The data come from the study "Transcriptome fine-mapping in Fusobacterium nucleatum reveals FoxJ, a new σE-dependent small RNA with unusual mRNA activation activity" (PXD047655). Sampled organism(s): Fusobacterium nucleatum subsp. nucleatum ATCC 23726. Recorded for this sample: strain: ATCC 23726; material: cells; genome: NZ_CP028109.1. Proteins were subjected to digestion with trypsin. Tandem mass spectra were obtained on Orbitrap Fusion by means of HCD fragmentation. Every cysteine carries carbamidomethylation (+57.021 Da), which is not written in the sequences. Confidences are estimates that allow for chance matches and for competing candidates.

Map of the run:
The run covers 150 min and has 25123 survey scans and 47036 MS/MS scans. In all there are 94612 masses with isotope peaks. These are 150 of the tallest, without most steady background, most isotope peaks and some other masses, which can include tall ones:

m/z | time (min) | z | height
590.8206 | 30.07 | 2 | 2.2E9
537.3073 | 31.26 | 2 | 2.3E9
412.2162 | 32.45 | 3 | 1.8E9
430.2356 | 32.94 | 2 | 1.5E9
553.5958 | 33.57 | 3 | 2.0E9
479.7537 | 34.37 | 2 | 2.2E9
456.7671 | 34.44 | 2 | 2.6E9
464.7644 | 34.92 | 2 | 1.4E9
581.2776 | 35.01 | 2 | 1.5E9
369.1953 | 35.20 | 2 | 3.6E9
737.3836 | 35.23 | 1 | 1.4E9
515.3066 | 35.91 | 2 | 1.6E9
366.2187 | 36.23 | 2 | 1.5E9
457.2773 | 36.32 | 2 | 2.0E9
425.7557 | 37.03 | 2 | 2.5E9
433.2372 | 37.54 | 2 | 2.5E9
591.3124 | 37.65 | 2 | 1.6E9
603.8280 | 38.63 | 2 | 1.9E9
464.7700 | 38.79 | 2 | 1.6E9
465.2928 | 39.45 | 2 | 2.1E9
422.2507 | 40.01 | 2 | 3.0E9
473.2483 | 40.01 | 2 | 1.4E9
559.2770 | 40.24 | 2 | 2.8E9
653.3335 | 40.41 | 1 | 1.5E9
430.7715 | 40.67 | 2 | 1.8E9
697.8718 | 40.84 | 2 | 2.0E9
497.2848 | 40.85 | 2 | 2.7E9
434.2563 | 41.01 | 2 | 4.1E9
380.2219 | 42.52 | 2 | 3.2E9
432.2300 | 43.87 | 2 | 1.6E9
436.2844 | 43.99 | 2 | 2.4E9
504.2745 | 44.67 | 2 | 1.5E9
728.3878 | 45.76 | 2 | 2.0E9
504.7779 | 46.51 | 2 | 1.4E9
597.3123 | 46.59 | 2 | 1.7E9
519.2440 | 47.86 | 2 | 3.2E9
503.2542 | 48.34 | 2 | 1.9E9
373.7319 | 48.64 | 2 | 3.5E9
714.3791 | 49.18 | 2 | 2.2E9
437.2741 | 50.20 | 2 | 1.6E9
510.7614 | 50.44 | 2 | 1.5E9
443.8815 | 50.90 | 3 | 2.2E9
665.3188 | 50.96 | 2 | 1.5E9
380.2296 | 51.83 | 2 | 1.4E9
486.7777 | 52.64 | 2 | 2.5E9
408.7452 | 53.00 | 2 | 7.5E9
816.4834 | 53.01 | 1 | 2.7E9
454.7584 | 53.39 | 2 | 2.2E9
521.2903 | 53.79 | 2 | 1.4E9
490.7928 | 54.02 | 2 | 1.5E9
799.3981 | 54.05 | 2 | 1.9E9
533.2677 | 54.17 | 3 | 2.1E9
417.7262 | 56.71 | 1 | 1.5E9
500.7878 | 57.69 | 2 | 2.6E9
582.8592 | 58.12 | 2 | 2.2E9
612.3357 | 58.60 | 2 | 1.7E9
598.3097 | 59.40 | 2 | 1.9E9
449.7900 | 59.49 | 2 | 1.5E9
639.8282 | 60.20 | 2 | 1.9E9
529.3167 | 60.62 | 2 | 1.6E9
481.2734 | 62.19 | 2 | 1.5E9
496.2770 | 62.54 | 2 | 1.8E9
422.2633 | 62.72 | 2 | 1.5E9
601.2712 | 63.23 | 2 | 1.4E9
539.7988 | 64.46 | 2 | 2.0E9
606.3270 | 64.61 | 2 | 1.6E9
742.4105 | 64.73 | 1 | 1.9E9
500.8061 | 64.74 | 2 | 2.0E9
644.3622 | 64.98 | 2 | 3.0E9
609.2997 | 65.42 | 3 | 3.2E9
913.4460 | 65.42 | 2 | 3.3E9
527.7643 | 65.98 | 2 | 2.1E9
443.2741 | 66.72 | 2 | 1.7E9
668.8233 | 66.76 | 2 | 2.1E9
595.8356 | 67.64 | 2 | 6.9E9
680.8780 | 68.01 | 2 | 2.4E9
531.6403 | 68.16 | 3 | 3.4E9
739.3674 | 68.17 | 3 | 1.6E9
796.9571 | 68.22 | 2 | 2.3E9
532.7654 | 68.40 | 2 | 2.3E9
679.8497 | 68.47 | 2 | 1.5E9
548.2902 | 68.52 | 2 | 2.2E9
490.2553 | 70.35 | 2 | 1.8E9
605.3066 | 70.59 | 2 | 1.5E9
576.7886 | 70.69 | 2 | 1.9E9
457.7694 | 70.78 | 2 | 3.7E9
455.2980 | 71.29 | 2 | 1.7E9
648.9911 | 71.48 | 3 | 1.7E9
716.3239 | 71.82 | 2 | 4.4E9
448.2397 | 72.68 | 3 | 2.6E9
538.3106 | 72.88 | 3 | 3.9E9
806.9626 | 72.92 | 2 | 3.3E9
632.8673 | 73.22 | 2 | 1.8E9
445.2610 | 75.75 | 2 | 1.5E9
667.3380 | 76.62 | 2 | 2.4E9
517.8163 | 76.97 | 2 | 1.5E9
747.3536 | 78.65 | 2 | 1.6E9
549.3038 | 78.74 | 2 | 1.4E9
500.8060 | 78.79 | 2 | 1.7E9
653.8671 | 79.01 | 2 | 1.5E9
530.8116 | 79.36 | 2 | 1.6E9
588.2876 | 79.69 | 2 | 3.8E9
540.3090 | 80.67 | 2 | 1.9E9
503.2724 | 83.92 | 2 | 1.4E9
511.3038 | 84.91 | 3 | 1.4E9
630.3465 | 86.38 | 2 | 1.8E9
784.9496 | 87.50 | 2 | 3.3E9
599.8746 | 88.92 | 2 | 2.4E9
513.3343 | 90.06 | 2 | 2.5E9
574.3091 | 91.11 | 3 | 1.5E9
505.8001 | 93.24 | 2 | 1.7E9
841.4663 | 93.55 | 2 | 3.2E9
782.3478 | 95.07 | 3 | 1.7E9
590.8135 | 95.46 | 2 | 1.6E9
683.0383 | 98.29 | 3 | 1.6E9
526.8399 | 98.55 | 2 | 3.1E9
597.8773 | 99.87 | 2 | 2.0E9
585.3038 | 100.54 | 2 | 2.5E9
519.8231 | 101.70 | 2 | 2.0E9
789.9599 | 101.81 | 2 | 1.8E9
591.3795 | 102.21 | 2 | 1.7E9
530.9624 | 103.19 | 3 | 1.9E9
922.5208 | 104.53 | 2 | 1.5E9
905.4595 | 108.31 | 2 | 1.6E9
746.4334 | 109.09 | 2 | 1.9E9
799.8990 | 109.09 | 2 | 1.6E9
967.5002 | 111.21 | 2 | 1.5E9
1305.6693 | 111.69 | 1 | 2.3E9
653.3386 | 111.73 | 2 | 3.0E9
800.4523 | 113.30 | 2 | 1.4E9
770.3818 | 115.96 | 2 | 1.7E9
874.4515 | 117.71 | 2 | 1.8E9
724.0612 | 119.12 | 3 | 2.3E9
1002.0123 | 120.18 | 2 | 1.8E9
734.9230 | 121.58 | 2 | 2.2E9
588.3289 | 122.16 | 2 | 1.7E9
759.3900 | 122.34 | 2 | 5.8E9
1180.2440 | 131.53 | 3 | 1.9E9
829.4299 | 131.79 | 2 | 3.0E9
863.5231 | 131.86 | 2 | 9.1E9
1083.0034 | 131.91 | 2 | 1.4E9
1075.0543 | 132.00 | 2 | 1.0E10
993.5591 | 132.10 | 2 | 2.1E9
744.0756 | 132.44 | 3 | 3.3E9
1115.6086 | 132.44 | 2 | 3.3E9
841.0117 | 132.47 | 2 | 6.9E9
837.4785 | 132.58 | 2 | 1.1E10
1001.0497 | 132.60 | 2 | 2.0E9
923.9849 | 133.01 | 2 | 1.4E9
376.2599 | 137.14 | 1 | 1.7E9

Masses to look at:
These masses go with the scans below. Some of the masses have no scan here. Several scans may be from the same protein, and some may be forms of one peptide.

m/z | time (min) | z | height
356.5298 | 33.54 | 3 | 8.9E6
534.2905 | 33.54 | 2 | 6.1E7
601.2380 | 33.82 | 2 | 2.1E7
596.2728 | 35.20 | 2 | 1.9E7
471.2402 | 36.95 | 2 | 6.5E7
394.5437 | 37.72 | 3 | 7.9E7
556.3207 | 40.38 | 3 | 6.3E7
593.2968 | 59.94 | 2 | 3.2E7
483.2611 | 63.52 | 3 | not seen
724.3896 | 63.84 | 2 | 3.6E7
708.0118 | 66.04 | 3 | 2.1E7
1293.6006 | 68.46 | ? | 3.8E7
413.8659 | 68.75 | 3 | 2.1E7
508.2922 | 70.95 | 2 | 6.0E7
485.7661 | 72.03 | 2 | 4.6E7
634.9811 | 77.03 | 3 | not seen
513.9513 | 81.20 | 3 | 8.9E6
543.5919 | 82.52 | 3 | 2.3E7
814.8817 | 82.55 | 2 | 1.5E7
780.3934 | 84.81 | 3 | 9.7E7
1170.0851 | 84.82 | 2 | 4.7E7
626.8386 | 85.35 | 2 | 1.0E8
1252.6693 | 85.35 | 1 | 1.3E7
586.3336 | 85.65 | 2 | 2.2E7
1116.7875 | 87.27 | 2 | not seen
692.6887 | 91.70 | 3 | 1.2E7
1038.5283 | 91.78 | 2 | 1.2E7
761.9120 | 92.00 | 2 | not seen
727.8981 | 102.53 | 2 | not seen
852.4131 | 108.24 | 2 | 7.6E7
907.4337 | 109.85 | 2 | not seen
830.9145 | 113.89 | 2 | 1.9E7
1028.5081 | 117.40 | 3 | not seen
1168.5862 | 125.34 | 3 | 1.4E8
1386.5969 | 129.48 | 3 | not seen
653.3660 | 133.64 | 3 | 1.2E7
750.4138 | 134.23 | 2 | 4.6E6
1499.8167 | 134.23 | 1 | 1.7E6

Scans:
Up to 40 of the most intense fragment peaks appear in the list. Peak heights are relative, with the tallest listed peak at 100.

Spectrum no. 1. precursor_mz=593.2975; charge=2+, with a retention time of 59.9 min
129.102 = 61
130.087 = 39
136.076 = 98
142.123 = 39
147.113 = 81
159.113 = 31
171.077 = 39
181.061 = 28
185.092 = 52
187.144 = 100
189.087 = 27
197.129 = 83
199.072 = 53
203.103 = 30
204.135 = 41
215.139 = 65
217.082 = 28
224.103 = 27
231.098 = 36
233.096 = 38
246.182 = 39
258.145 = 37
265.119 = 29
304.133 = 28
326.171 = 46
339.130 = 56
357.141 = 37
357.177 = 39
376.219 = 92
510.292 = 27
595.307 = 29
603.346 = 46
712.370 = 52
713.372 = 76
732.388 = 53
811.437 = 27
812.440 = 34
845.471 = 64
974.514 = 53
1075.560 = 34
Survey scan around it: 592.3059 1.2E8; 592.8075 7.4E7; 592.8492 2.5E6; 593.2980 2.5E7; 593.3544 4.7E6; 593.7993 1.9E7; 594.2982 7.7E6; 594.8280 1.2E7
Assignments: 147.113 -> y1; 246.182 -> y2; 510.292 -> y4; 712.370 -> y6; 811.437 -> y7; 217.082 -> b2; 129.102 -> y1-H2O; 130.087 -> y1-NH3; 199.072 -> b2-H2O; 357.141 -> b4-H2O; 189.087 -> a2; 258.145 -> internal ASV; 304.133 -> internal AMT; 136.076 -> immonium Y
ID: ESASVAMTYVK
Probability correct: 99%
Source protein: Lon protease (lon, Q8RHK0)

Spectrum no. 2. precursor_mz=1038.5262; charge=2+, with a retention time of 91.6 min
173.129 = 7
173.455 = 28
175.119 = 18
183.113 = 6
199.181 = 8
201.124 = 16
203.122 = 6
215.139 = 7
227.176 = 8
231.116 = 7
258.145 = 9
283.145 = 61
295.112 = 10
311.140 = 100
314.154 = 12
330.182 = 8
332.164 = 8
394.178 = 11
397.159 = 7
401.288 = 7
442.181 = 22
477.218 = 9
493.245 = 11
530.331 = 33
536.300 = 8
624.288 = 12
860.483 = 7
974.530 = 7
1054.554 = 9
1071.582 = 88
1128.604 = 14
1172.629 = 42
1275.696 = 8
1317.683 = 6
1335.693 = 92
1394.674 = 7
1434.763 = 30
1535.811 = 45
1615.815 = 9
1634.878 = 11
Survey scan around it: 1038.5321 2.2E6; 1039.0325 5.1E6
Assignments: 175.119 -> y1; 401.288 -> y3; 530.331 -> y4; 860.483 -> y7; 974.530 -> y8; 1071.582 -> y9; 536.300 -> y9++; 1172.629 -> y10; 1335.693 -> y11; 1434.763 -> y12; 1535.811 -> y13; 1634.878 -> y14; 311.140 -> b2; 442.181 -> b3; 1054.554 -> y9-NH3; 1317.683 -> y11-H2O; 624.288 -> b5-H2O; 283.145 -> a2; 173.129 -> internal VT-CO; 183.113 -> internal VT-H2O; 199.181 -> internal LL-CO; 201.124 -> internal VT; 203.122 -> internal MV-CO; 227.176 -> internal LL; 231.116 -> internal MV; 295.112 -> internal YM; 314.154 -> internal MVT-H2O; 332.164 -> internal MVT; 394.178 -> internal YMV
ID: FYMVTVYTPNSKDELLR
Probability correct: 99%
Source protein: Exodeoxyribonuclease III (xth, D5RE30)

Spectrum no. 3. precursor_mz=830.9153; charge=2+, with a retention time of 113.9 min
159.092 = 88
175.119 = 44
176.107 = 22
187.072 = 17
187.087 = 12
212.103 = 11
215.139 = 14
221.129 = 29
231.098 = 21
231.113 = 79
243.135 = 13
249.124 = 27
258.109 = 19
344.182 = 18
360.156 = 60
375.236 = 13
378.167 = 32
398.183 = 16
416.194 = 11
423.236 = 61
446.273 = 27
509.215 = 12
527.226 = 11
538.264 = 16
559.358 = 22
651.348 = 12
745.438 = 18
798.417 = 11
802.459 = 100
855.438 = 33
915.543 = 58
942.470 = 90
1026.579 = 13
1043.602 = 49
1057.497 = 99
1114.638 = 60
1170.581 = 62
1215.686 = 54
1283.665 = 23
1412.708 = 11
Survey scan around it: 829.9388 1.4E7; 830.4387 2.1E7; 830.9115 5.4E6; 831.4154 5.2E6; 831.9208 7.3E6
Assignments: 175.119 -> y1; 423.236 -> y3; 538.264 -> y4; 651.348 -> y5; 798.417 -> y6; 855.438 -> y7; 942.470 -> y8; 1057.497 -> y9; 1170.581 -> y10; 1283.665 -> y11; 1412.708 -> y12; 249.124 -> b2; 378.167 -> b3; 231.113 -> b2-H2O; 360.156 -> b3-H2O; 221.129 -> a2; 215.139 -> internal EL-CO; 231.098 -> internal TE; 243.135 -> internal EL; 344.182 -> internal TEL
ID: FTELLDSGFIDTFR
Probability correct: 99%
Source protein: Exodeoxyribonuclease III (xth, D5RE30)
Probably co-isolated: EGAWTAQLGWIATVR (2+, m/z 829.94): 187.072 -> b2; 258.109 -> b3; 375.236 -> y3; 446.273 -> y4; 559.358 -> y5; 745.438 -> y6; 802.459 -> y7; 915.543 -> y8; 1043.602 -> y9; 1114.638 -> y10; 1215.686 -> y11

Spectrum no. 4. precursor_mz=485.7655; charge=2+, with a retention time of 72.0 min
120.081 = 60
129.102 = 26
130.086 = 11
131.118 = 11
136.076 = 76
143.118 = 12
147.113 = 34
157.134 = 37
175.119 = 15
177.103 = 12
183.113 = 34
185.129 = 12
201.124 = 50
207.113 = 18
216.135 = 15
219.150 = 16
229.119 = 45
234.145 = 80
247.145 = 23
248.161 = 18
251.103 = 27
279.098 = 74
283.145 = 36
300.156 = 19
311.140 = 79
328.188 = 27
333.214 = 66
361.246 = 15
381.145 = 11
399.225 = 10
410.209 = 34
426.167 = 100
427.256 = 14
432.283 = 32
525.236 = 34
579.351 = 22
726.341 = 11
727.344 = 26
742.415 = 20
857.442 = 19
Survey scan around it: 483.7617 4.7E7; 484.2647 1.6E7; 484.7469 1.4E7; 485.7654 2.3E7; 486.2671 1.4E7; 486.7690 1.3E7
Assignments: 147.113 -> y1; 234.145 -> y2; 333.214 -> y3; 432.283 -> y4; 579.351 -> y5; 742.415 -> y6; 857.442 -> y7; 229.119 -> b2; 129.102 -> y1-H2O; 130.086 -> y1-NH3; 216.135 -> y2-H2O; 201.124 -> a2; 219.150 -> internal FV-CO; 247.145 -> internal FV; 251.103 -> internal DY-CO; 279.098 -> internal DY; 283.145 -> internal YF-CO; 311.140 -> internal YF; 410.209 -> internal YFV; 426.167 -> internal DYF; 525.236 -> internal DYFV; 120.081 -> immonium F; 136.076 -> immonium Y
ID: IDYFVVSK
Probability correct: 99%
Source protein: Exodeoxyribonuclease III (xth, D5RE30)

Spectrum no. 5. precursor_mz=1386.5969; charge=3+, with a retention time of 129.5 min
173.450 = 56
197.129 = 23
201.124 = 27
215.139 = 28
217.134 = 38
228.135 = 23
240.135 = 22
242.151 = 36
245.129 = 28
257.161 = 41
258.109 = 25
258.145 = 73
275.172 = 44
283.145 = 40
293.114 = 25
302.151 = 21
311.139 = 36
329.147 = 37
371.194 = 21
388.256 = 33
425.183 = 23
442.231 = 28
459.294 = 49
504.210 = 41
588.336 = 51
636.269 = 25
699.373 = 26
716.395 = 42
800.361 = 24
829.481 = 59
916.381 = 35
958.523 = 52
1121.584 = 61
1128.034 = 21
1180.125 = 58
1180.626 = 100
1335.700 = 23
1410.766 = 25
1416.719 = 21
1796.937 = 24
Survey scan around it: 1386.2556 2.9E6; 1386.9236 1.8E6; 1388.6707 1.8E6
Assignments: 275.172 -> y2; 388.256 -> y3; 459.294 -> y4; 588.336 -> y5; 716.395 -> y6; 829.481 -> y7; 958.523 -> y8; 1121.584 -> y9; 311.139 -> b2; 800.361 -> b6; 257.161 -> y2-H2O; 258.145 -> y2-NH3; 699.373 -> y6-NH3; 636.269 -> b5-NH3; 283.145 -> a2; 197.129 -> internal TL-H2O; 215.139 -> internal TL; 217.134 -> internal PF-CO; 242.151 -> internal LQ; 245.129 -> internal PF; 258.109 -> internal QE; 293.114 -> internal YE; 302.151 -> internal PFG; 329.147 -> internal QEA; 371.194 -> internal ELQ; 425.183 -> internal NFY; 442.231 -> internal LQEA; 504.210 -> internal PFGSD
ID: YFLDNFYYDCGDEEAPFGSDEGNDTLYELQEAIQK with an M+2 precursor
Probability correct: 70%
Close rivals: YFLDNFYYDCGDEEAPFGSDEGN[Deamidated]DTLYELQEAIQK with an M+1 precursor - 15%
Either deamidation, or the instrument picked a heavier isotope.
Source protein: WGR domain protein (HMPREF0397_0195, D5RAG0)

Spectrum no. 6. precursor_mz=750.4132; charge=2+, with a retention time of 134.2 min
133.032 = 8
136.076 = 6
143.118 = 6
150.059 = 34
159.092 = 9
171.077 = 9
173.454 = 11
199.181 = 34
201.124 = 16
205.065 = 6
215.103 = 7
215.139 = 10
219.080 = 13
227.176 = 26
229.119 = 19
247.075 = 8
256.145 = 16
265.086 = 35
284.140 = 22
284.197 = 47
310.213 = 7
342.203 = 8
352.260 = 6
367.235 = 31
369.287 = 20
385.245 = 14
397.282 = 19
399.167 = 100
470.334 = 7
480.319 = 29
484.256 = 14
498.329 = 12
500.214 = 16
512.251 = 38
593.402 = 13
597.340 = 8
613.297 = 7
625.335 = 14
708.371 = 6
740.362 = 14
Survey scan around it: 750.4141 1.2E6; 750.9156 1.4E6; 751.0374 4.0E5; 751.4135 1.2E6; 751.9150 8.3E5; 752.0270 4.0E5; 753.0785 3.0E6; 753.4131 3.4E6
Assignments: 150.059 -> y1; 265.086 -> y2; 227.176 -> b2; 284.197 -> b3; 397.282 -> b4; 247.075 -> y2-H2O; 593.402 -> b6-H2O; 199.181 -> a2; 369.287 -> a4; 342.203 -> internal DLL; 385.245 -> internal GILT; 399.167 -> internal PWD; 500.214 -> internal TPWD; 512.251 -> internal PWDL; 625.335 -> internal PWDLL; 740.362 -> internal PWDLLD; 159.092 -> immonium W
ID: ILGILTPWDLLDM
Probability correct: 90%
Source protein: CBS domain protein (HMPREF0397_0486, D5RBA1)

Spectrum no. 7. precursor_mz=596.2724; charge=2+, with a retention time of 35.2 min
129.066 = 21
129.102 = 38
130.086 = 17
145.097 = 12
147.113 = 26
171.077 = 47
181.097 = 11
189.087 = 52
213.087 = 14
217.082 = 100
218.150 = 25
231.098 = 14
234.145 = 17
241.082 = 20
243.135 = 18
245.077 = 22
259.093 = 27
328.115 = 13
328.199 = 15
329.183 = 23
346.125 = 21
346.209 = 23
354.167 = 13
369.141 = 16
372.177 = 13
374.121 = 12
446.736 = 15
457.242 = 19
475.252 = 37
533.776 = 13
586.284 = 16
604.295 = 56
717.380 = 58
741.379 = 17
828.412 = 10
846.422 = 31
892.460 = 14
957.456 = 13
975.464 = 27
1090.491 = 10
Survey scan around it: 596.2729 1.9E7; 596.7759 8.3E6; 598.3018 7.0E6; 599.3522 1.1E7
Assignments: 147.113 -> y1; 218.150 -> y2; 346.209 -> y3; 475.252 -> y4; 604.295 -> y5; 717.380 -> y6; 846.422 -> y7; 975.464 -> y8; 1090.491 -> y9; 217.082 -> b2; 346.125 -> b3; 129.102 -> y1-H2O; 130.086 -> y1-NH3; 328.199 -> y3-H2O; 329.183 -> y3-NH3; 457.242 -> y4-H2O; 586.284 -> y5-H2O; 828.412 -> y7-H2O; 957.456 -> y8-H2O; 328.115 -> b3-H2O; 189.087 -> a2; 231.098 -> internal EE-CO; 241.082 -> internal EE-H2O; 243.135 -> internal EL; 245.077 -> internal DE; 259.093 -> internal EE; 354.167 -> internal EEL-H2O; 372.177 -> internal EEL; 374.121 -> internal DEE
ID: TDEELEEQAK
Probability correct: 99%
Source protein: WGR domain protein (HMPREF0397_0195, D5RAG0)

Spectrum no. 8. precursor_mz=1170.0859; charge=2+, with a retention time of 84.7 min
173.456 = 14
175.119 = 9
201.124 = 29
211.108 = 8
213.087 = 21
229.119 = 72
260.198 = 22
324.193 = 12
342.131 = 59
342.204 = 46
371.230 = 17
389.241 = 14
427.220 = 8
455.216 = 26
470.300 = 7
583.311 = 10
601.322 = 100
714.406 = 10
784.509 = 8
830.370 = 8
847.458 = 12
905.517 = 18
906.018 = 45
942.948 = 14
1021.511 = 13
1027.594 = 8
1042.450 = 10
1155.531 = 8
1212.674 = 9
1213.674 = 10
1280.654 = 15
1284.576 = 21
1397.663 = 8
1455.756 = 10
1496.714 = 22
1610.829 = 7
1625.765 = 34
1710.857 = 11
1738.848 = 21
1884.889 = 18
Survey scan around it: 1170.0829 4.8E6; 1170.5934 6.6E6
Assignments: 260.198 -> y2; 389.241 -> y3; 601.322 -> y5; 714.406 -> y6; 1884.889 -> y16; 942.948 -> y16++; 229.119 -> b2; 342.204 -> b3; 583.311 -> b10++; 1280.654 -> b11; 1496.714 -> b13; 1625.765 -> b14; 1738.848 -> b15; 371.230 -> y3-H2O; 211.108 -> b2-H2O; 324.193 -> b3-H2O; 201.124 -> a2; 1710.857 -> a15; 213.087 -> internal PD; 342.131 -> internal PED; 455.216 -> internal LPED
ID: EVILPEDNRVDTDEIPDELK
Probability correct: 99%
Source protein: Lon protease (lon, Q8RHK0)

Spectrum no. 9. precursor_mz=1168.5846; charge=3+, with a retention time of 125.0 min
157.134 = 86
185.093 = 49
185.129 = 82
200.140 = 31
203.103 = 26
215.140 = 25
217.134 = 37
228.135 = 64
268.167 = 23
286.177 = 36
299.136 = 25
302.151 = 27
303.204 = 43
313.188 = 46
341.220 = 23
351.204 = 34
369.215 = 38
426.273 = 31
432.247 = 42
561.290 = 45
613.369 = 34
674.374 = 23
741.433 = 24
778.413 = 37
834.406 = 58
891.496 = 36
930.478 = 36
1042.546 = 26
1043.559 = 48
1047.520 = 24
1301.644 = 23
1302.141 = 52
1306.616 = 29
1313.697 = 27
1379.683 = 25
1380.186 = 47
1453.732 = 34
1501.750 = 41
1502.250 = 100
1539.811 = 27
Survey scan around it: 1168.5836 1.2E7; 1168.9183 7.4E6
Assignments: nothing assigned
ID: none found
Seems to contain ions of: AITTNPFGVNLMLLRPDVEDQMNVCIEEGVK (3+, m/z 1168.25): 185.129 -> b2; 286.177 -> b3; 303.204 -> y3; 432.247 -> y4; 561.290 -> y5; 674.374 -> y6; 834.406 -> y7; 1047.520 -> y9; 1306.616 -> y11

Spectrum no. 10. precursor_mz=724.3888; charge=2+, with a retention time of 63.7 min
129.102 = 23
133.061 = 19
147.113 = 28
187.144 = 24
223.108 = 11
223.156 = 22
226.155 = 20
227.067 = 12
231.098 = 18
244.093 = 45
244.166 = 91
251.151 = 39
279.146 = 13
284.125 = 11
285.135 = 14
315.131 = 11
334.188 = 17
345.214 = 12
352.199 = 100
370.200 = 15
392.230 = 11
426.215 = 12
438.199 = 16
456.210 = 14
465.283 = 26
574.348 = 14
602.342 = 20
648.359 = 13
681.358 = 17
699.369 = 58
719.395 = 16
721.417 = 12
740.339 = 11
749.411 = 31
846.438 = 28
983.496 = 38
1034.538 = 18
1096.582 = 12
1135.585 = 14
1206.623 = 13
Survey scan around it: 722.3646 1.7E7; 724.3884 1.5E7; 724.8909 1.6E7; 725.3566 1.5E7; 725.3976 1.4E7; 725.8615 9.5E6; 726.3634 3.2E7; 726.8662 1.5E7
Assignments: 147.113 -> y1; 244.166 -> y2; 345.214 -> y3; 699.369 -> y7; 846.438 -> y8; 983.496 -> y9; 1096.582 -> y10; 352.199 -> b3; 465.283 -> b4; 602.342 -> b5; 749.411 -> b6; 129.102 -> y1-H2O; 226.155 -> y2-H2O; 681.358 -> y7-H2O; 334.188 -> b3-H2O; 187.144 -> a2; 574.348 -> a5; 721.417 -> a6; 223.156 -> internal IH-CO; 251.151 -> internal IH; 284.125 -> internal PEG; 285.135 -> internal HF; 456.210 -> internal PEGAT
ID: TIHLHFPEGATPK
Probability correct: 99%
Source protein: Lon protease (lon, Q8RHK0)

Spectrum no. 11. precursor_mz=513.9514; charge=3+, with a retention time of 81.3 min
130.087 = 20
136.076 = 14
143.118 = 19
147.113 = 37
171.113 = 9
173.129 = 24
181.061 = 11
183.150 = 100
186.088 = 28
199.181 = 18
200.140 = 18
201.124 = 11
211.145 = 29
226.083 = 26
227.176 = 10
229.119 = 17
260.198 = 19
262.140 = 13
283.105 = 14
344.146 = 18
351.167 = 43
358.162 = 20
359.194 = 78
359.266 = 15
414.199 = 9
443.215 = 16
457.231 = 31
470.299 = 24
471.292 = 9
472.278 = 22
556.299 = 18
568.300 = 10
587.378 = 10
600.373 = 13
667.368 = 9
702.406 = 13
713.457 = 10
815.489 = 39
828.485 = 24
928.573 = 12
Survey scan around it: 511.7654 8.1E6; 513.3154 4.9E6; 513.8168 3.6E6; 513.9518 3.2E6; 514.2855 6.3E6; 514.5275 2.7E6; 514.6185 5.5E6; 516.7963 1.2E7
Assignments: 147.113 -> y1; 262.140 -> y2; 359.194 -> y3; 472.278 -> y4; 600.373 -> y5; 713.457 -> y6; 828.485 -> y7; 471.292 -> y8++; 414.199 -> b4; 130.087 -> y1-NH3; 226.083 -> b2-H2O; 283.105 -> b3-H2O; 470.299 -> internal IDIK
ID: ENGLANIDIKIPDK
Probability correct: 99%
Source protein: Lon protease (lon, Q8RHK0)

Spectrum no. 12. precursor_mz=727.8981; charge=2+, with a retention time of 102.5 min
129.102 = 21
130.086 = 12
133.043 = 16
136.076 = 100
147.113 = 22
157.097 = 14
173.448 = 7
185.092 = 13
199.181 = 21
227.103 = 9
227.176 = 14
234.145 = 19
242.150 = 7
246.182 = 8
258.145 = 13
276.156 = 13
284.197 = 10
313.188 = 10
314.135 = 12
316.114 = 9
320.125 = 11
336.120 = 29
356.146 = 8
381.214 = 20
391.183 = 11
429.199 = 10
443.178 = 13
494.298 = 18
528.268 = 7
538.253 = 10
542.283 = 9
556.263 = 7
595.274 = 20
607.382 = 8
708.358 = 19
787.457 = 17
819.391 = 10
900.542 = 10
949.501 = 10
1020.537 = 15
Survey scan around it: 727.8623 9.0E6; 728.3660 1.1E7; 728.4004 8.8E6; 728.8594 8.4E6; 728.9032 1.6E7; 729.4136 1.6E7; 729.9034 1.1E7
Assignments: 147.113 -> y1; 234.145 -> y2; 381.214 -> y3; 494.298 -> y4; 227.176 -> b2; 284.197 -> b3; 129.102 -> y1-H2O; 130.086 -> y1-NH3; 199.181 -> a2
ID: LIGVFSENTIFSK
Probability correct: 99%
Source protein: CBS domain protein (HMPREF0397_0486, D5RBA1)
Probably co-isolated: DGYVALQLGFDEK (2+, m/z 727.86): 276.156 -> y2; 336.120 -> b3; 391.183 -> y3; 538.253 -> y4; 595.274 -> y5; 708.358 -> y6; 949.501 -> y8; 1020.537 -> y9

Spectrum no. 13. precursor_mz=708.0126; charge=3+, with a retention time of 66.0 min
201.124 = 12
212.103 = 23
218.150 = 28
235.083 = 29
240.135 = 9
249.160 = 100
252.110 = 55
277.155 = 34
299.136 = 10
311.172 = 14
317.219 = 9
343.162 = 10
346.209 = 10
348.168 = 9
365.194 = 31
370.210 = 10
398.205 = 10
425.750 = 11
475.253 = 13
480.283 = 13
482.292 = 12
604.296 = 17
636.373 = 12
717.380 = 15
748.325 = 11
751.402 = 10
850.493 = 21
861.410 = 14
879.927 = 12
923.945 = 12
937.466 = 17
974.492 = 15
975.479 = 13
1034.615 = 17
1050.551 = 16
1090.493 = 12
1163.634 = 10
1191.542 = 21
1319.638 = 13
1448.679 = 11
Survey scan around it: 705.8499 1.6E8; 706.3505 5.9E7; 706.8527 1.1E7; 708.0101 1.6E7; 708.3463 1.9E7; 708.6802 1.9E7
Against scan 7, this peptide measures about 930.49 Da heavier. Shared peaks include that scan's y2, y3, y4, y5, y6 and y9.
Assignments: 218.150 -> y2; 346.209 -> y3; 475.253 -> y4; 604.296 -> y5; 717.380 -> y6; 1090.493 -> y9; 1191.542 -> y10; 1319.638 -> y11; 1448.679 -> y12; 879.927 -> y15++; 277.155 -> b2; 201.124 -> y2-NH3; 249.160 -> a2; 212.103 -> internal PN; 299.136 -> internal SPN; 311.172 -> internal PNV; 343.162 -> internal NVE; 398.205 -> internal SPNV
ID: YLSPNVEKTDEELEEQAK
Probability correct: 99%
Source protein: WGR domain protein (HMPREF0397_0195, D5RAG0)

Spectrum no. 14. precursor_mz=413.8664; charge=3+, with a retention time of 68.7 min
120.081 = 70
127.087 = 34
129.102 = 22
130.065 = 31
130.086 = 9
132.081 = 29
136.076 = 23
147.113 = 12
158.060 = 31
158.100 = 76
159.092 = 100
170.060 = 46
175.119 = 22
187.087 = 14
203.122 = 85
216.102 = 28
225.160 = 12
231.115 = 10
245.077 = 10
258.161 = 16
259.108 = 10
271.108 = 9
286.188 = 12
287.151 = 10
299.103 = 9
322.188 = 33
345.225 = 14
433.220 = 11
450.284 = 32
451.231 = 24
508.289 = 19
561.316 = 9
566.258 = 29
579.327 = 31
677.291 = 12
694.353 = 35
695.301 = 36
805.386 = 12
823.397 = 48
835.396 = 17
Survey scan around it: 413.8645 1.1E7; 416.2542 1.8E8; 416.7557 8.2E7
Assignments: 147.113 -> y1; 450.284 -> y3; 579.327 -> y4; 694.353 -> y5; 823.397 -> y6; 231.115 -> b2; 129.102 -> y1-H2O; 130.086 -> y1-NH3; 286.188 -> y2-NH3; 561.316 -> y4-H2O; 805.386 -> y6-H2O; 203.122 -> a2; 245.077 -> internal ED; 433.220 -> internal EFR; 120.081 -> immonium F; 159.092 -> immonium W
ID: MVWEDEFRK
Probability correct: 99%
Source protein: Exodeoxyribonuclease III (xth, D5RE30)

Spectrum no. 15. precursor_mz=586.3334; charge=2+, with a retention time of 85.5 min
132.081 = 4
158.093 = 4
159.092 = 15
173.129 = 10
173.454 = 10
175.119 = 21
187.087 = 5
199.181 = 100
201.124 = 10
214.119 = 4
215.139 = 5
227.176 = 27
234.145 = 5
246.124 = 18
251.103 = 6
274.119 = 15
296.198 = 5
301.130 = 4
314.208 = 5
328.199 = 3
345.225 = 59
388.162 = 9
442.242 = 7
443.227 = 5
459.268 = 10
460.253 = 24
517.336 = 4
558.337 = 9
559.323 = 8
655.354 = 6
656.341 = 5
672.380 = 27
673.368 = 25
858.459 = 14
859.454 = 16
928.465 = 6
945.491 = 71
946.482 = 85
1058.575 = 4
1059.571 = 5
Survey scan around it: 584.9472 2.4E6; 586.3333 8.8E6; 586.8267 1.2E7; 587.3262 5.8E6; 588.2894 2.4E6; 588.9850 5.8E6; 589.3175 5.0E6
Assignments: 175.119 -> y1; 345.225 -> y3; 459.268 -> y4; 558.337 -> y5; 672.380 -> y6; 858.459 -> y7; 945.491 -> y8; 1058.575 -> y9; 227.176 -> b2; 314.208 -> b3; 158.093 -> y1-NH3; 328.199 -> y3-NH3; 442.242 -> y4-NH3; 655.354 -> y6-NH3; 928.465 -> y8-NH3; 296.198 -> b3-H2O; 199.181 -> a2; 173.129 -> internal IS-CO; 201.124 -> internal IS; 214.119 -> internal NV; 246.124 -> internal SW-CO; 274.119 -> internal SW; 301.130 -> internal WN; 388.162 -> internal SWN; 159.092 -> immonium W; 1059.571 -> y9 M+1
ID: LISWNVNGIR
Probability correct: 99%
Source protein: Exodeoxyribonuclease III (xth, D5RE30)

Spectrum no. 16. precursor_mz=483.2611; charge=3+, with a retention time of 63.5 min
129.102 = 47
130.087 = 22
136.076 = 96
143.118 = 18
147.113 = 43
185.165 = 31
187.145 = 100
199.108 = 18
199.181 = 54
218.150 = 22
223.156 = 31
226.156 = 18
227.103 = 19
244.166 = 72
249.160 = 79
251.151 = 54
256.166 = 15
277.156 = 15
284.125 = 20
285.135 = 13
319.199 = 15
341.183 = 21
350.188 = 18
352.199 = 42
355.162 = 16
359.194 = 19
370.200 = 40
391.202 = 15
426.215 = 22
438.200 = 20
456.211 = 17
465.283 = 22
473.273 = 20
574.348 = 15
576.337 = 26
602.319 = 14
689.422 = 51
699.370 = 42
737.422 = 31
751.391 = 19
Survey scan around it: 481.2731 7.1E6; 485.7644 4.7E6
The same neutral mass as scan 10, at another charge and at about the same time. The peaks in common include scan 10's b3, b4, y1, y2 and y7.
Assignments: 147.113 -> y1; 244.166 -> y2; 473.273 -> y5; 602.319 -> y6; 699.370 -> y7; 350.188 -> y7++; 352.199 -> b3; 465.283 -> b4; 129.102 -> y1-H2O; 130.087 -> y1-NH3; 226.156 -> y2-H2O; 341.183 -> y7-H2O++; 187.145 -> a2; 284.125 -> internal PEG; 355.162 -> internal PEGA; 456.211 -> internal PEGAT
ID: TIHLHFPEGATPK
Probability correct: 99%
Source protein: Lon protease (lon, Q8RHK0)

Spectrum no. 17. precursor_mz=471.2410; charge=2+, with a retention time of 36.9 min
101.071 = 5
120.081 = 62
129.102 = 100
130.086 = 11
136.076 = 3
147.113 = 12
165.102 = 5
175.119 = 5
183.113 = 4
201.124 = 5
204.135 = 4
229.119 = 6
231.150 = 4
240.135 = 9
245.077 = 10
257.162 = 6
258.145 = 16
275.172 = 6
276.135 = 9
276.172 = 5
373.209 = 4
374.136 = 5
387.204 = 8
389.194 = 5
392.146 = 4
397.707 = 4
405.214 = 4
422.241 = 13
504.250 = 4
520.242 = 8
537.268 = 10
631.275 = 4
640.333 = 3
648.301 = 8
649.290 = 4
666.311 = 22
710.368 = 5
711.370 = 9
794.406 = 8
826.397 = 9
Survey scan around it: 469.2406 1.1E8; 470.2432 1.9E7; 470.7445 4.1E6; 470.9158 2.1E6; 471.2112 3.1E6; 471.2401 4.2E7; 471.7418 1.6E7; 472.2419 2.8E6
Assignments: 147.113 -> y1; 275.172 -> y2; 422.241 -> y3; 537.268 -> y4; 666.311 -> y5; 794.406 -> y6; 397.707 -> y6++; 276.172 -> b2; 405.214 -> b3; 520.242 -> b4; 129.102 -> y1-H2O; 130.086 -> y1-NH3; 257.162 -> y2-H2O; 258.145 -> y2-NH3; 648.301 -> y5-H2O; 389.194 -> y6-NH3++; 387.204 -> b3-H2O; 245.077 -> internal ED; 276.135 -> internal FQ; 374.136 -> internal EDF-H2O; 392.146 -> internal EDF; 101.071 -> immonium Q; 120.081 -> immonium F
ID: FKEDFQK
Probability correct: 99%
Source protein: WGR domain protein (HMPREF0397_0195, D5RAG0)

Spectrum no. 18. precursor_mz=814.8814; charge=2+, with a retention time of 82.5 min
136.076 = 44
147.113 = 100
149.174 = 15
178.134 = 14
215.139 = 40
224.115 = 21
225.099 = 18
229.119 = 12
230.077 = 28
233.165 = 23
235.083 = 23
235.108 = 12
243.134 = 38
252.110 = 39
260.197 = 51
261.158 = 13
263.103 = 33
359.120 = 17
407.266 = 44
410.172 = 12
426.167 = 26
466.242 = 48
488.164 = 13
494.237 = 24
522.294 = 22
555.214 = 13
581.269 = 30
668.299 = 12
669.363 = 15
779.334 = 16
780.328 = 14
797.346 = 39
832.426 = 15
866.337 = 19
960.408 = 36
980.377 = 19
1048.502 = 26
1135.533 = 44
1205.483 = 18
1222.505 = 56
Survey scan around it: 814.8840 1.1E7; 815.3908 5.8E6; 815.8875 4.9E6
Assignments: 147.113 -> y1; 260.197 -> y2; 407.266 -> y3; 522.294 -> y4; 669.363 -> y5; 832.426 -> y6; 1048.502 -> y8; 1135.533 -> y9; 243.134 -> b2; 494.237 -> b4; 581.269 -> b5; 668.299 -> b6; 797.346 -> b7; 960.408 -> b8; 1222.505 -> b10; 779.334 -> b7-H2O; 1205.483 -> b10-NH3; 215.139 -> a2; 466.242 -> a4; 224.115 -> internal NH-CO; 225.099 -> internal HS; 233.165 -> internal FI-CO; 235.108 -> internal FD-CO; 252.110 -> internal NH; 261.158 -> internal FI; 263.103 -> internal FD; 410.172 -> internal FDF; 426.167 -> internal YFD; 555.214 -> internal EYFD; 136.076 -> immonium Y
ID: IENHSSEYFDFIK
Probability correct: 99%
Source protein: CBS domain protein (HMPREF0397_0486, D5RBA1)

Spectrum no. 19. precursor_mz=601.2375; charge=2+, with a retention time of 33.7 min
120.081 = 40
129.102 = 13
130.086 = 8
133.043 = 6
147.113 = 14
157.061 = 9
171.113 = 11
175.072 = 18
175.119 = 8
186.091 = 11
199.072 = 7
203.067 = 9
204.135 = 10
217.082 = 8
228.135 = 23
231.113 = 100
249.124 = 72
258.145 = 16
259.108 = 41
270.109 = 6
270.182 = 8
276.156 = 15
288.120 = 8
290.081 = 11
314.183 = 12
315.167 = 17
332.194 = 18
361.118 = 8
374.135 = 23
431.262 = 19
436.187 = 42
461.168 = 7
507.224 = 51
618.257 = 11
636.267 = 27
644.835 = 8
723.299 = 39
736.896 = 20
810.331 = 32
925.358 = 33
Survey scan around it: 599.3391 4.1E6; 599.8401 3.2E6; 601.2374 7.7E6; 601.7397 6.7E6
Assignments: 147.113 -> y1; 276.156 -> y2; 436.187 -> y3; 507.224 -> y4; 636.267 -> y5; 723.299 -> y6; 810.331 -> y7; 925.358 -> y8; 129.102 -> y1-H2O; 130.086 -> y1-NH3; 258.145 -> y2-H2O; 618.257 -> y5-H2O; 259.108 -> b2-H2O; 374.135 -> b3-H2O; 461.168 -> b4-H2O; 249.124 -> a2; 157.061 -> internal SS-H2O; 175.072 -> internal SS; 199.072 -> internal SE-H2O; 203.067 -> internal DS; 217.082 -> internal SE; 270.109 -> internal SEA-H2O; 288.120 -> internal SEA; 290.081 -> internal CE; 361.118 -> internal EAC; 120.081 -> immonium F; 133.043 -> immonium C(cam)
ID: EFDSSEACEK
Probability correct: 99%
Source protein: WGR domain protein (HMPREF0397_0195, D5RAG0)

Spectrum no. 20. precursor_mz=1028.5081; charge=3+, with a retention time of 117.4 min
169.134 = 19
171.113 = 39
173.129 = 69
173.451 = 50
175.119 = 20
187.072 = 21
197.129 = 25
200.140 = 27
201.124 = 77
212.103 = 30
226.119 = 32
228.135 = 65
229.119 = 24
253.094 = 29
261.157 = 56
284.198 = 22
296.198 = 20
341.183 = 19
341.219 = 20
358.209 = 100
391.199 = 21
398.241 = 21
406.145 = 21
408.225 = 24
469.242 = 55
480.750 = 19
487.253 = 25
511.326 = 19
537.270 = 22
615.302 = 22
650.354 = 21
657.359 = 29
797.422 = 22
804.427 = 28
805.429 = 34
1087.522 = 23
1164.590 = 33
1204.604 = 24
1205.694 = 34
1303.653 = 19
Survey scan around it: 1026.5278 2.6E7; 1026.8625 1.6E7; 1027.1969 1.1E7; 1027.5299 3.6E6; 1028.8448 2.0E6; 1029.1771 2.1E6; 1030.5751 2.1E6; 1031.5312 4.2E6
Assignments: 261.157 -> y2; 408.225 -> y3; 537.270 -> y4; 650.354 -> y5; 797.422 -> y6; 1205.694 -> y10; 201.124 -> b2; 615.302 -> b6; 1087.522 -> b20++; 391.199 -> y3-NH3; 173.129 -> a2; 296.198 -> internal PVV
ID: SLVDAEIHSQIEGSDHCPVVLFLEFNK
Probability correct: 90%
Source protein: Exodeoxyribonuclease III (xth, D5RE30)

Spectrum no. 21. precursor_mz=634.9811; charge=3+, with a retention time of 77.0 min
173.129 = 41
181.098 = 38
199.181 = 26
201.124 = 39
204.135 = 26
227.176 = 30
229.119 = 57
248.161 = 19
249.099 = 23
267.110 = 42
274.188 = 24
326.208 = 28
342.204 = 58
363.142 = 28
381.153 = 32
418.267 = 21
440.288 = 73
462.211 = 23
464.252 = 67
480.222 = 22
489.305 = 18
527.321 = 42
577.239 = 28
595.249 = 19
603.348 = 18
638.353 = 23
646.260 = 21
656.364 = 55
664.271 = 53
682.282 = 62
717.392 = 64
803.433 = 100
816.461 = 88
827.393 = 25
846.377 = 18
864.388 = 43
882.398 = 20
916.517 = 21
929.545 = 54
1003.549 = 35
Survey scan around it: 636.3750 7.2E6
Assignments: 827.393 -> y7
ID: QEPLSVSYGLGIEEHDK with an M+2 precursor
Probability correct: 50%
Close rivals: Q[Deamidated]EPLSVSYGLGIEEHDK with an M+1 precursor - 10%
Either deamidation, or the instrument picked a heavier isotope.
Source protein: Exodeoxyribonuclease III (xth, D5RE30), if the peptide is right

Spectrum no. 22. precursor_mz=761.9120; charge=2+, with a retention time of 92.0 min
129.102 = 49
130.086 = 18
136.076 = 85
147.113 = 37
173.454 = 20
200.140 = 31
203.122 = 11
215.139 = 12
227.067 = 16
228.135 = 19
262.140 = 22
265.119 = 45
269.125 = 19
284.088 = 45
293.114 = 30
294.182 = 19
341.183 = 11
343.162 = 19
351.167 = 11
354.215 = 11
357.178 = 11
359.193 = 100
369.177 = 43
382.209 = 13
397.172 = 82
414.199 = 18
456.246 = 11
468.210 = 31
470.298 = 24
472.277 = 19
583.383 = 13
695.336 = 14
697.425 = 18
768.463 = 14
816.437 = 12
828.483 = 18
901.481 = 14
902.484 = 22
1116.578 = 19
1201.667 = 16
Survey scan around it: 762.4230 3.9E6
Against scan 11, the neutral mass is about 17.02 Da lighter. Recurring here: that scan's y1, y2, y3, y4 and y7. Moved by the same mass: scan 11's b4 to 397.172.
Assignments: 147.113 -> y1; 262.140 -> y2; 359.193 -> y3; 472.277 -> y4; 828.483 -> y7; 227.067 -> b2; 284.088 -> b3; 397.172 -> b4; 468.210 -> b5; 695.336 -> b7; 129.102 -> y1-H2O; 130.086 -> y1-NH3; 341.183 -> y3-H2O; 369.177 -> a4; 343.162 -> internal NID; 414.199 -> internal ANID; 456.246 -> internal NIDI; 470.298 -> internal IDIK
ID: EN[Ammonia-loss]GLANIDIKIPDK
Probability correct: 70%
Source protein: Lon protease (lon, Q8RHK0), if the peptide is right

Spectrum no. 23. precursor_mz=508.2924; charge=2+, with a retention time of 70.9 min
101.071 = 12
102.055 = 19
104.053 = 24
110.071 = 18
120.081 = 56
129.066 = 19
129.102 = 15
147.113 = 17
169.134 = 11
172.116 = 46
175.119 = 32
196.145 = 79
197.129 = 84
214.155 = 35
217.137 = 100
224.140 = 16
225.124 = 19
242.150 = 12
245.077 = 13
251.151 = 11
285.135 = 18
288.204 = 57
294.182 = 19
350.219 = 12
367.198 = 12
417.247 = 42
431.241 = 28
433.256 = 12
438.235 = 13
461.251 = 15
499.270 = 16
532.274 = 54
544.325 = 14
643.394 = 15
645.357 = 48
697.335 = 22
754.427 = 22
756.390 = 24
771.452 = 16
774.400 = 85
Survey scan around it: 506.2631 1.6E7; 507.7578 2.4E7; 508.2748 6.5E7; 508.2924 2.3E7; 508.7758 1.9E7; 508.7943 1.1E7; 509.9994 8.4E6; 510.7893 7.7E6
Assignments: 147.113 -> y1; 294.182 -> y2; 431.241 -> y3; 544.325 -> y4; 643.394 -> y5; 771.452 -> y6; 129.102 -> y1-H2O; 754.427 -> y6-NH3; 217.137 -> a2; 350.219 -> internal VLH; 101.071 -> immonium Q; 104.053 -> immonium M; 110.071 -> immonium H; 120.081 -> immonium F
ID: MIQVLHFK
Probability correct: 99%
Source protein: WGR domain protein (HMPREF0397_0195, D5RAG0)
Probably co-isolated: QIELDELR (2+, m/z 508.27): 175.119 -> y1; 242.150 -> b2; 288.204 -> y2; 417.247 -> y3; 532.274 -> y4; 645.357 -> y5; 774.400 -> y6

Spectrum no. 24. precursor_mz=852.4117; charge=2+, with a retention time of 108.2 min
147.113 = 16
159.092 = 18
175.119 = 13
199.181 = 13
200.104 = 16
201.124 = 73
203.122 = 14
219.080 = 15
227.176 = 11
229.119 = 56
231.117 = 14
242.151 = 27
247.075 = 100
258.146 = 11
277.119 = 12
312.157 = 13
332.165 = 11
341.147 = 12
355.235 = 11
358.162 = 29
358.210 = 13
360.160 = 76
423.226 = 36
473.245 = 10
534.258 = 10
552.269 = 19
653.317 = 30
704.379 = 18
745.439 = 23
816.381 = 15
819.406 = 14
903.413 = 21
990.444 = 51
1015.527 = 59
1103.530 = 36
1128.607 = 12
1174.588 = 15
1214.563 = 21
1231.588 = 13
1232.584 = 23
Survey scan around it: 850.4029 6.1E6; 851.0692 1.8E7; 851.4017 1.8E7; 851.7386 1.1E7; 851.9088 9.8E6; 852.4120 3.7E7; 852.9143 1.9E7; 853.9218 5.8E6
Assignments: 147.113 -> y1; 423.226 -> y3; 552.269 -> y4; 653.317 -> y5; 816.381 -> y6; 903.413 -> y7; 990.444 -> y8; 1103.530 -> y9; 1231.588 -> y10; 247.075 -> b2; 360.160 -> b3; 473.245 -> b4; 258.146 -> y2-H2O; 534.258 -> y4-H2O; 1214.563 -> y10-NH3; 219.080 -> a2; 332.165 -> a3; 199.181 -> internal IL-CO; 201.124 -> internal LS; 227.176 -> internal IL; 229.119 -> internal DI; 242.151 -> internal LQ; 277.119 -> internal EF; 355.235 -> internal ILQ
ID: MDILQLSSYTEFEK
Probability correct: 99%
Source protein: Lon protease (lon, Q8RHK0)

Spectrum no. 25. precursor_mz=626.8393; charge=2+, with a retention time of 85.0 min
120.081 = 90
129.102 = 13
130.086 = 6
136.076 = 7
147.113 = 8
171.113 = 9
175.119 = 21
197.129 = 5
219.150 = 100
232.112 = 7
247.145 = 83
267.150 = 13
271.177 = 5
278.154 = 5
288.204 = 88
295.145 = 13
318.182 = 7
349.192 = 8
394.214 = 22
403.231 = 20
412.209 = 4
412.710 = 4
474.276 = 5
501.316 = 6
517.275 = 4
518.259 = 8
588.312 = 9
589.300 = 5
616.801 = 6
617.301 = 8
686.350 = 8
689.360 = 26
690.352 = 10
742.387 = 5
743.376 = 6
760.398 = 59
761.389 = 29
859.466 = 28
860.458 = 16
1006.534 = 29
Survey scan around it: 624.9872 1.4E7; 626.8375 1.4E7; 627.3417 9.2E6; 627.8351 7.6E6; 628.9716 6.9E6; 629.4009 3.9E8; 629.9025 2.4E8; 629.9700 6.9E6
Assignments: 175.119 -> y1; 288.204 -> y2; 403.231 -> y3; 517.275 -> y4; 588.312 -> y5; 689.360 -> y6; 760.398 -> y7; 859.466 -> y8; 1006.534 -> y9; 247.145 -> b2; 394.214 -> b3; 271.177 -> y2-NH3; 742.387 -> y7-H2O; 743.376 -> y7-NH3; 219.150 -> a2; 171.113 -> internal VA; 267.150 -> internal FF-CO; 295.145 -> internal FF; 318.182 -> internal FVA; 120.081 -> immonium F
ID: VFFVATANDLR
Probability correct: 99%
Source protein: Lon protease (lon, Q8RHK0)

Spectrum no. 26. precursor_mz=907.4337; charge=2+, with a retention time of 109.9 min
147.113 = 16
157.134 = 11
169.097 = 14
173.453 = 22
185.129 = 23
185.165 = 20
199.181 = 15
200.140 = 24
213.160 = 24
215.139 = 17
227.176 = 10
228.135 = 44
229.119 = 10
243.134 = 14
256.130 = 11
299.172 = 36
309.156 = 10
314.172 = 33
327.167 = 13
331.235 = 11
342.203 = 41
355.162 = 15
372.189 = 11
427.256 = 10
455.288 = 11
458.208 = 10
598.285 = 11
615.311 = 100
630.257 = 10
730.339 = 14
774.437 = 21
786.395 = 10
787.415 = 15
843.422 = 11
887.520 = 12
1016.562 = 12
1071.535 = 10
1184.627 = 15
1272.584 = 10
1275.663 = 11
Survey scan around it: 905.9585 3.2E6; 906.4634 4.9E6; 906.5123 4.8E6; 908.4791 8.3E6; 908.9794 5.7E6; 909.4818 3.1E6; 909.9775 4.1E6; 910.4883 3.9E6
Assignments: 147.113 -> y1; 615.311 -> y5; 730.339 -> y6; 843.422 -> y7; 1071.535 -> y9; 1184.627 -> y10; 630.257 -> b7; 372.189 -> y3-NH3; 598.285 -> y5-NH3; 256.130 -> internal PAS; 327.167 -> internal PASA; 342.203 -> internal LEV; 355.162 -> internal PEQ; 455.288 -> internal LEVL; 458.208 -> internal PASAM
ID: GDPASAMLEVLDPEQNK
Probability correct: 90%
Source protein: Lon protease (lon, Q8RHK0)

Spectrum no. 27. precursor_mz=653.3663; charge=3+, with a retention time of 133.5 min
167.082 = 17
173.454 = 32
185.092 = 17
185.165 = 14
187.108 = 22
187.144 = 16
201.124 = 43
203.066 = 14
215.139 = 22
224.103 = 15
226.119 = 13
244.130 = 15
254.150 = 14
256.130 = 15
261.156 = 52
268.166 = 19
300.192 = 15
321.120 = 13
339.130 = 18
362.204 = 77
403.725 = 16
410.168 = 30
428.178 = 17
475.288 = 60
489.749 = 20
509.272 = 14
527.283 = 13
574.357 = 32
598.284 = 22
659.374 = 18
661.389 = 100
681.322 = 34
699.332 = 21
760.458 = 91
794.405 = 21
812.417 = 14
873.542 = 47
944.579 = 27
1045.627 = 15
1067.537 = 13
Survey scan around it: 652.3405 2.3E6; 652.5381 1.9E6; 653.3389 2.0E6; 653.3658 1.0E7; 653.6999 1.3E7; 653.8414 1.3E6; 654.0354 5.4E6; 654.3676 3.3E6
Assignments: 261.156 -> y2; 362.204 -> y3; 475.288 -> y4; 574.357 -> y5; 661.389 -> y6; 760.458 -> y7; 873.542 -> y8; 944.579 -> y9; 1045.627 -> y10; 428.178 -> b5; 598.284 -> b7; 699.332 -> b8; 812.417 -> b9; 244.130 -> y2-NH3; 339.130 -> b4-H2O; 410.168 -> b5-H2O; 681.322 -> b8-H2O; 794.405 -> b9-H2O; 1067.537 -> b12-H2O; 167.082 -> internal PS-H2O; 185.092 -> internal PS; 187.108 -> internal VS; 187.144 -> internal IT-CO; 215.139 -> internal IT; 256.130 -> internal PSA; 300.192 -> internal IVS; 527.283 -> internal PSAGIT
ID: DGPSAGITITTAIVSVLTNK
Probability correct: 99%
Source protein: Lon protease (lon, Q8RHK0)

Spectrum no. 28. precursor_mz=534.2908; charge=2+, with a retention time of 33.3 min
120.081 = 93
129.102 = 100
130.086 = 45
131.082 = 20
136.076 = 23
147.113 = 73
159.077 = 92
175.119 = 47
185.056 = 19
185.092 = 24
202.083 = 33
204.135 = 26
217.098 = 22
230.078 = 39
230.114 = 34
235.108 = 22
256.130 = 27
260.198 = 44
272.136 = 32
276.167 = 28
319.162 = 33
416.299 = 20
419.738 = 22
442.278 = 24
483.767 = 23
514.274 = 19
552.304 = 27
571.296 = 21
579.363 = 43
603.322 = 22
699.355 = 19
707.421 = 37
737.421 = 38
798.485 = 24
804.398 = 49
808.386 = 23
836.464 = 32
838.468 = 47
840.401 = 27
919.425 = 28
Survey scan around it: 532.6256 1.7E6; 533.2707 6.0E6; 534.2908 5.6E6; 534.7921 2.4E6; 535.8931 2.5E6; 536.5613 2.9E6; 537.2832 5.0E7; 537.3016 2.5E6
Assignments: 147.113 -> y1; 260.198 -> y2; 552.304 -> y4; 737.421 -> y6; 838.468 -> y7; 419.738 -> y7++; 483.767 -> y9++; 159.077 -> b2; 230.114 -> b3; 808.386 -> b8; 129.102 -> y1-H2O; 130.086 -> y1-NH3; 131.082 -> a2; 136.076 -> immonium Y
ID: TGATGKYEIK
Probability correct: 99%
Source protein: WGR domain protein (HMPREF0397_0195, D5RAG0)
Probably co-isolated: NDEQYLRK (2+, m/z 533.27): 230.078 -> b2; 416.299 -> y3; 579.363 -> y4; 707.421 -> y5; 836.464 -> y6; 919.425 -> b7

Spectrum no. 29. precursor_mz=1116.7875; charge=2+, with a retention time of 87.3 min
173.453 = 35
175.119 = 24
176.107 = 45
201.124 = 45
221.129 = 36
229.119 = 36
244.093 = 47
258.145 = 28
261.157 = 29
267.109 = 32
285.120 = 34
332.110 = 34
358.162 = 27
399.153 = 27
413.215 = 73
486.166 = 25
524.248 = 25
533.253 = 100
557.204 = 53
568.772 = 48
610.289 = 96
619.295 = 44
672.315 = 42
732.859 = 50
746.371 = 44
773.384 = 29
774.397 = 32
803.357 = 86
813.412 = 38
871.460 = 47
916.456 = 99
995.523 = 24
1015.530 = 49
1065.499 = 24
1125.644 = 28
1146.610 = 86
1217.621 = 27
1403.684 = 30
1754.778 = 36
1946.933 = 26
Assignments: nothing assigned
ID: not identified

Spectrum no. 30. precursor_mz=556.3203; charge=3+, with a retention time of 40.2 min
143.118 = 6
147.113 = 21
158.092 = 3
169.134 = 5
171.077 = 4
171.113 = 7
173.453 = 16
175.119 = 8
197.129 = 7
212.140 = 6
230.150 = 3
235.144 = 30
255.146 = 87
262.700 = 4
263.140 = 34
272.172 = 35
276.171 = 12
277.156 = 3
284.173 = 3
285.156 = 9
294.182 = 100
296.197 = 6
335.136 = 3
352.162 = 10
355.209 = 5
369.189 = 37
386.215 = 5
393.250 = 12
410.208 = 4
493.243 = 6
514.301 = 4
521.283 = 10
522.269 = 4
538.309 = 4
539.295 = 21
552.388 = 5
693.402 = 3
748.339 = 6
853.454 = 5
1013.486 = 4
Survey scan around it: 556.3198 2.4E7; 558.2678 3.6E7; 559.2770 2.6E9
Assignments: 147.113 -> y1; 284.173 -> y2; 355.209 -> y3; 853.454 -> y8; 1013.486 -> y9; 552.388 -> b5
ID: KKPVVVCGDLNVAHK with an M+3 precursor
Probability correct: 85%
Source protein: Exodeoxyribonuclease III (xth, D5RE30)

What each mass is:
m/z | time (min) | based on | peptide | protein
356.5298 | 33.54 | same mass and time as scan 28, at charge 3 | TGATGKYEIK | WGR domain protein (D5RAG0)
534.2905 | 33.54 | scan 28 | TGATGKYEIK | WGR domain protein (D5RAG0)
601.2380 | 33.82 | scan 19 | EFDSSEACEK | WGR domain protein (D5RAG0)
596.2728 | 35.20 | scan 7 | TDEELEEQAK | WGR domain protein (D5RAG0)
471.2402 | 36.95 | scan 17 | FKEDFQK | WGR domain protein (D5RAG0)
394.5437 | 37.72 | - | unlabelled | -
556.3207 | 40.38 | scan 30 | KKPVVVCGDLNVAHK with an M+3 precursor | xth
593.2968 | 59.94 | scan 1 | ESASVAMTYVK | lon
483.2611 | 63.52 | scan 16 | TIHLHFPEGATPK | lon
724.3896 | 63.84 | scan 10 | TIHLHFPEGATPK | lon
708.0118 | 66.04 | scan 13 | YLSPNVEKTDEELEEQAK | WGR domain protein (D5RAG0)
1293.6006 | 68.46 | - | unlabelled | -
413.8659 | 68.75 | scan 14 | MVWEDEFRK | xth
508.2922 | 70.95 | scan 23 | MIQVLHFK | WGR domain protein (D5RAG0)
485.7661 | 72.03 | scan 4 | IDYFVVSK | xth
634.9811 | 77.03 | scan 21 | QEPLSVSYGLGIEEHDK with an M+2 precursor (uncertain) | xth, if the peptide is right
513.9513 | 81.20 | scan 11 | ENGLANIDIKIPDK | lon
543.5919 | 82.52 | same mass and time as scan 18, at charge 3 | IENHSSEYFDFIK | CBS domain protein (D5RBA1)
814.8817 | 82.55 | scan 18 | IENHSSEYFDFIK | CBS domain protein (D5RBA1)
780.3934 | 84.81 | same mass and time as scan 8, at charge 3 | EVILPEDNRVDTDEIPDELK | lon
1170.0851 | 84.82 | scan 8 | EVILPEDNRVDTDEIPDELK | lon
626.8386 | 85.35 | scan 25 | VFFVATANDLR | lon
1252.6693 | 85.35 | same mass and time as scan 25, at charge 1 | VFFVATANDLR | lon
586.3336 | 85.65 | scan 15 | LISWNVNGIR | xth
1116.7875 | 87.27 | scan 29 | unlabelled | -
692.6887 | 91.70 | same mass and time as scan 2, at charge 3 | FYMVTVYTPNSKDELLR | xth
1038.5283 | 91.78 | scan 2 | FYMVTVYTPNSKDELLR | xth
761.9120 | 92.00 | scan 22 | EN[Ammonia-loss]GLANIDIKIPDK (uncertain) | lon, if the peptide is right
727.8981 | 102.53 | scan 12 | LIGVFSENTIFSK | CBS domain protein (D5RBA1)
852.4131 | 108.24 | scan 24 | MDILQLSSYTEFEK | lon
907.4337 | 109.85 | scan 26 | GDPASAMLEVLDPEQNK | lon
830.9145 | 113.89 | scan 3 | FTELLDSGFIDTFR | xth
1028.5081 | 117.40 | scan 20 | SLVDAEIHSQIEGSDHCPVVLFLEFNK | xth
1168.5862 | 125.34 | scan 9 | unlabelled | -
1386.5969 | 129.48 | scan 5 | YFLDNFYYDCGDEEAPFGSDEGNDTLYELQEAIQK with an M+2 precursor (uncertain) | WGR domain protein (D5RAG0)
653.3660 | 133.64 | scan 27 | DGPSAGITITTAIVSVLTNK | lon
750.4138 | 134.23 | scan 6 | ILGILTPWDLLDM | CBS domain protein (D5RBA1)
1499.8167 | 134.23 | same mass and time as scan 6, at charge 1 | ILGILTPWDLLDM | CBS domain protein (D5RBA1)

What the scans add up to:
- Scans 1, 8, 10, 11, 16, 24, 25, 26 and 27: 8 peptides of Lon protease (lon, Q8RHK0). These scans cover residues 427-443, 459-469, 479-492, 507-520, 630-640, 658-690 and 728-747 of its 768 residues. Scan 22 may belong here too.
- Scans 2, 3, 4, 14, 15, 20 and 30: 7 peptides of Exodeoxyribonuclease III (xth, D5RE30). These scans cover residues 3-12, 99-115, 120-128, 136-150, 174-187, 215-222 and 227-253 of its 253 residues. Scan 21 may belong here too.
- Scans 5, 7, 13, 17, 19, 23 and 28: 7 peptides of WGR domain protein (HMPREF0397_0195, D5RAG0). These scans cover residues 1-8, 32-51, 98-132, 154-171 and 248-254 of its 254 residues.
- Scans 6, 12 and 18: 3 peptides of CBS domain protein (HMPREF0397_0486, D5RBA1). These scans cover residues 149-161, 185-197 and 234-246 of its 246 residues.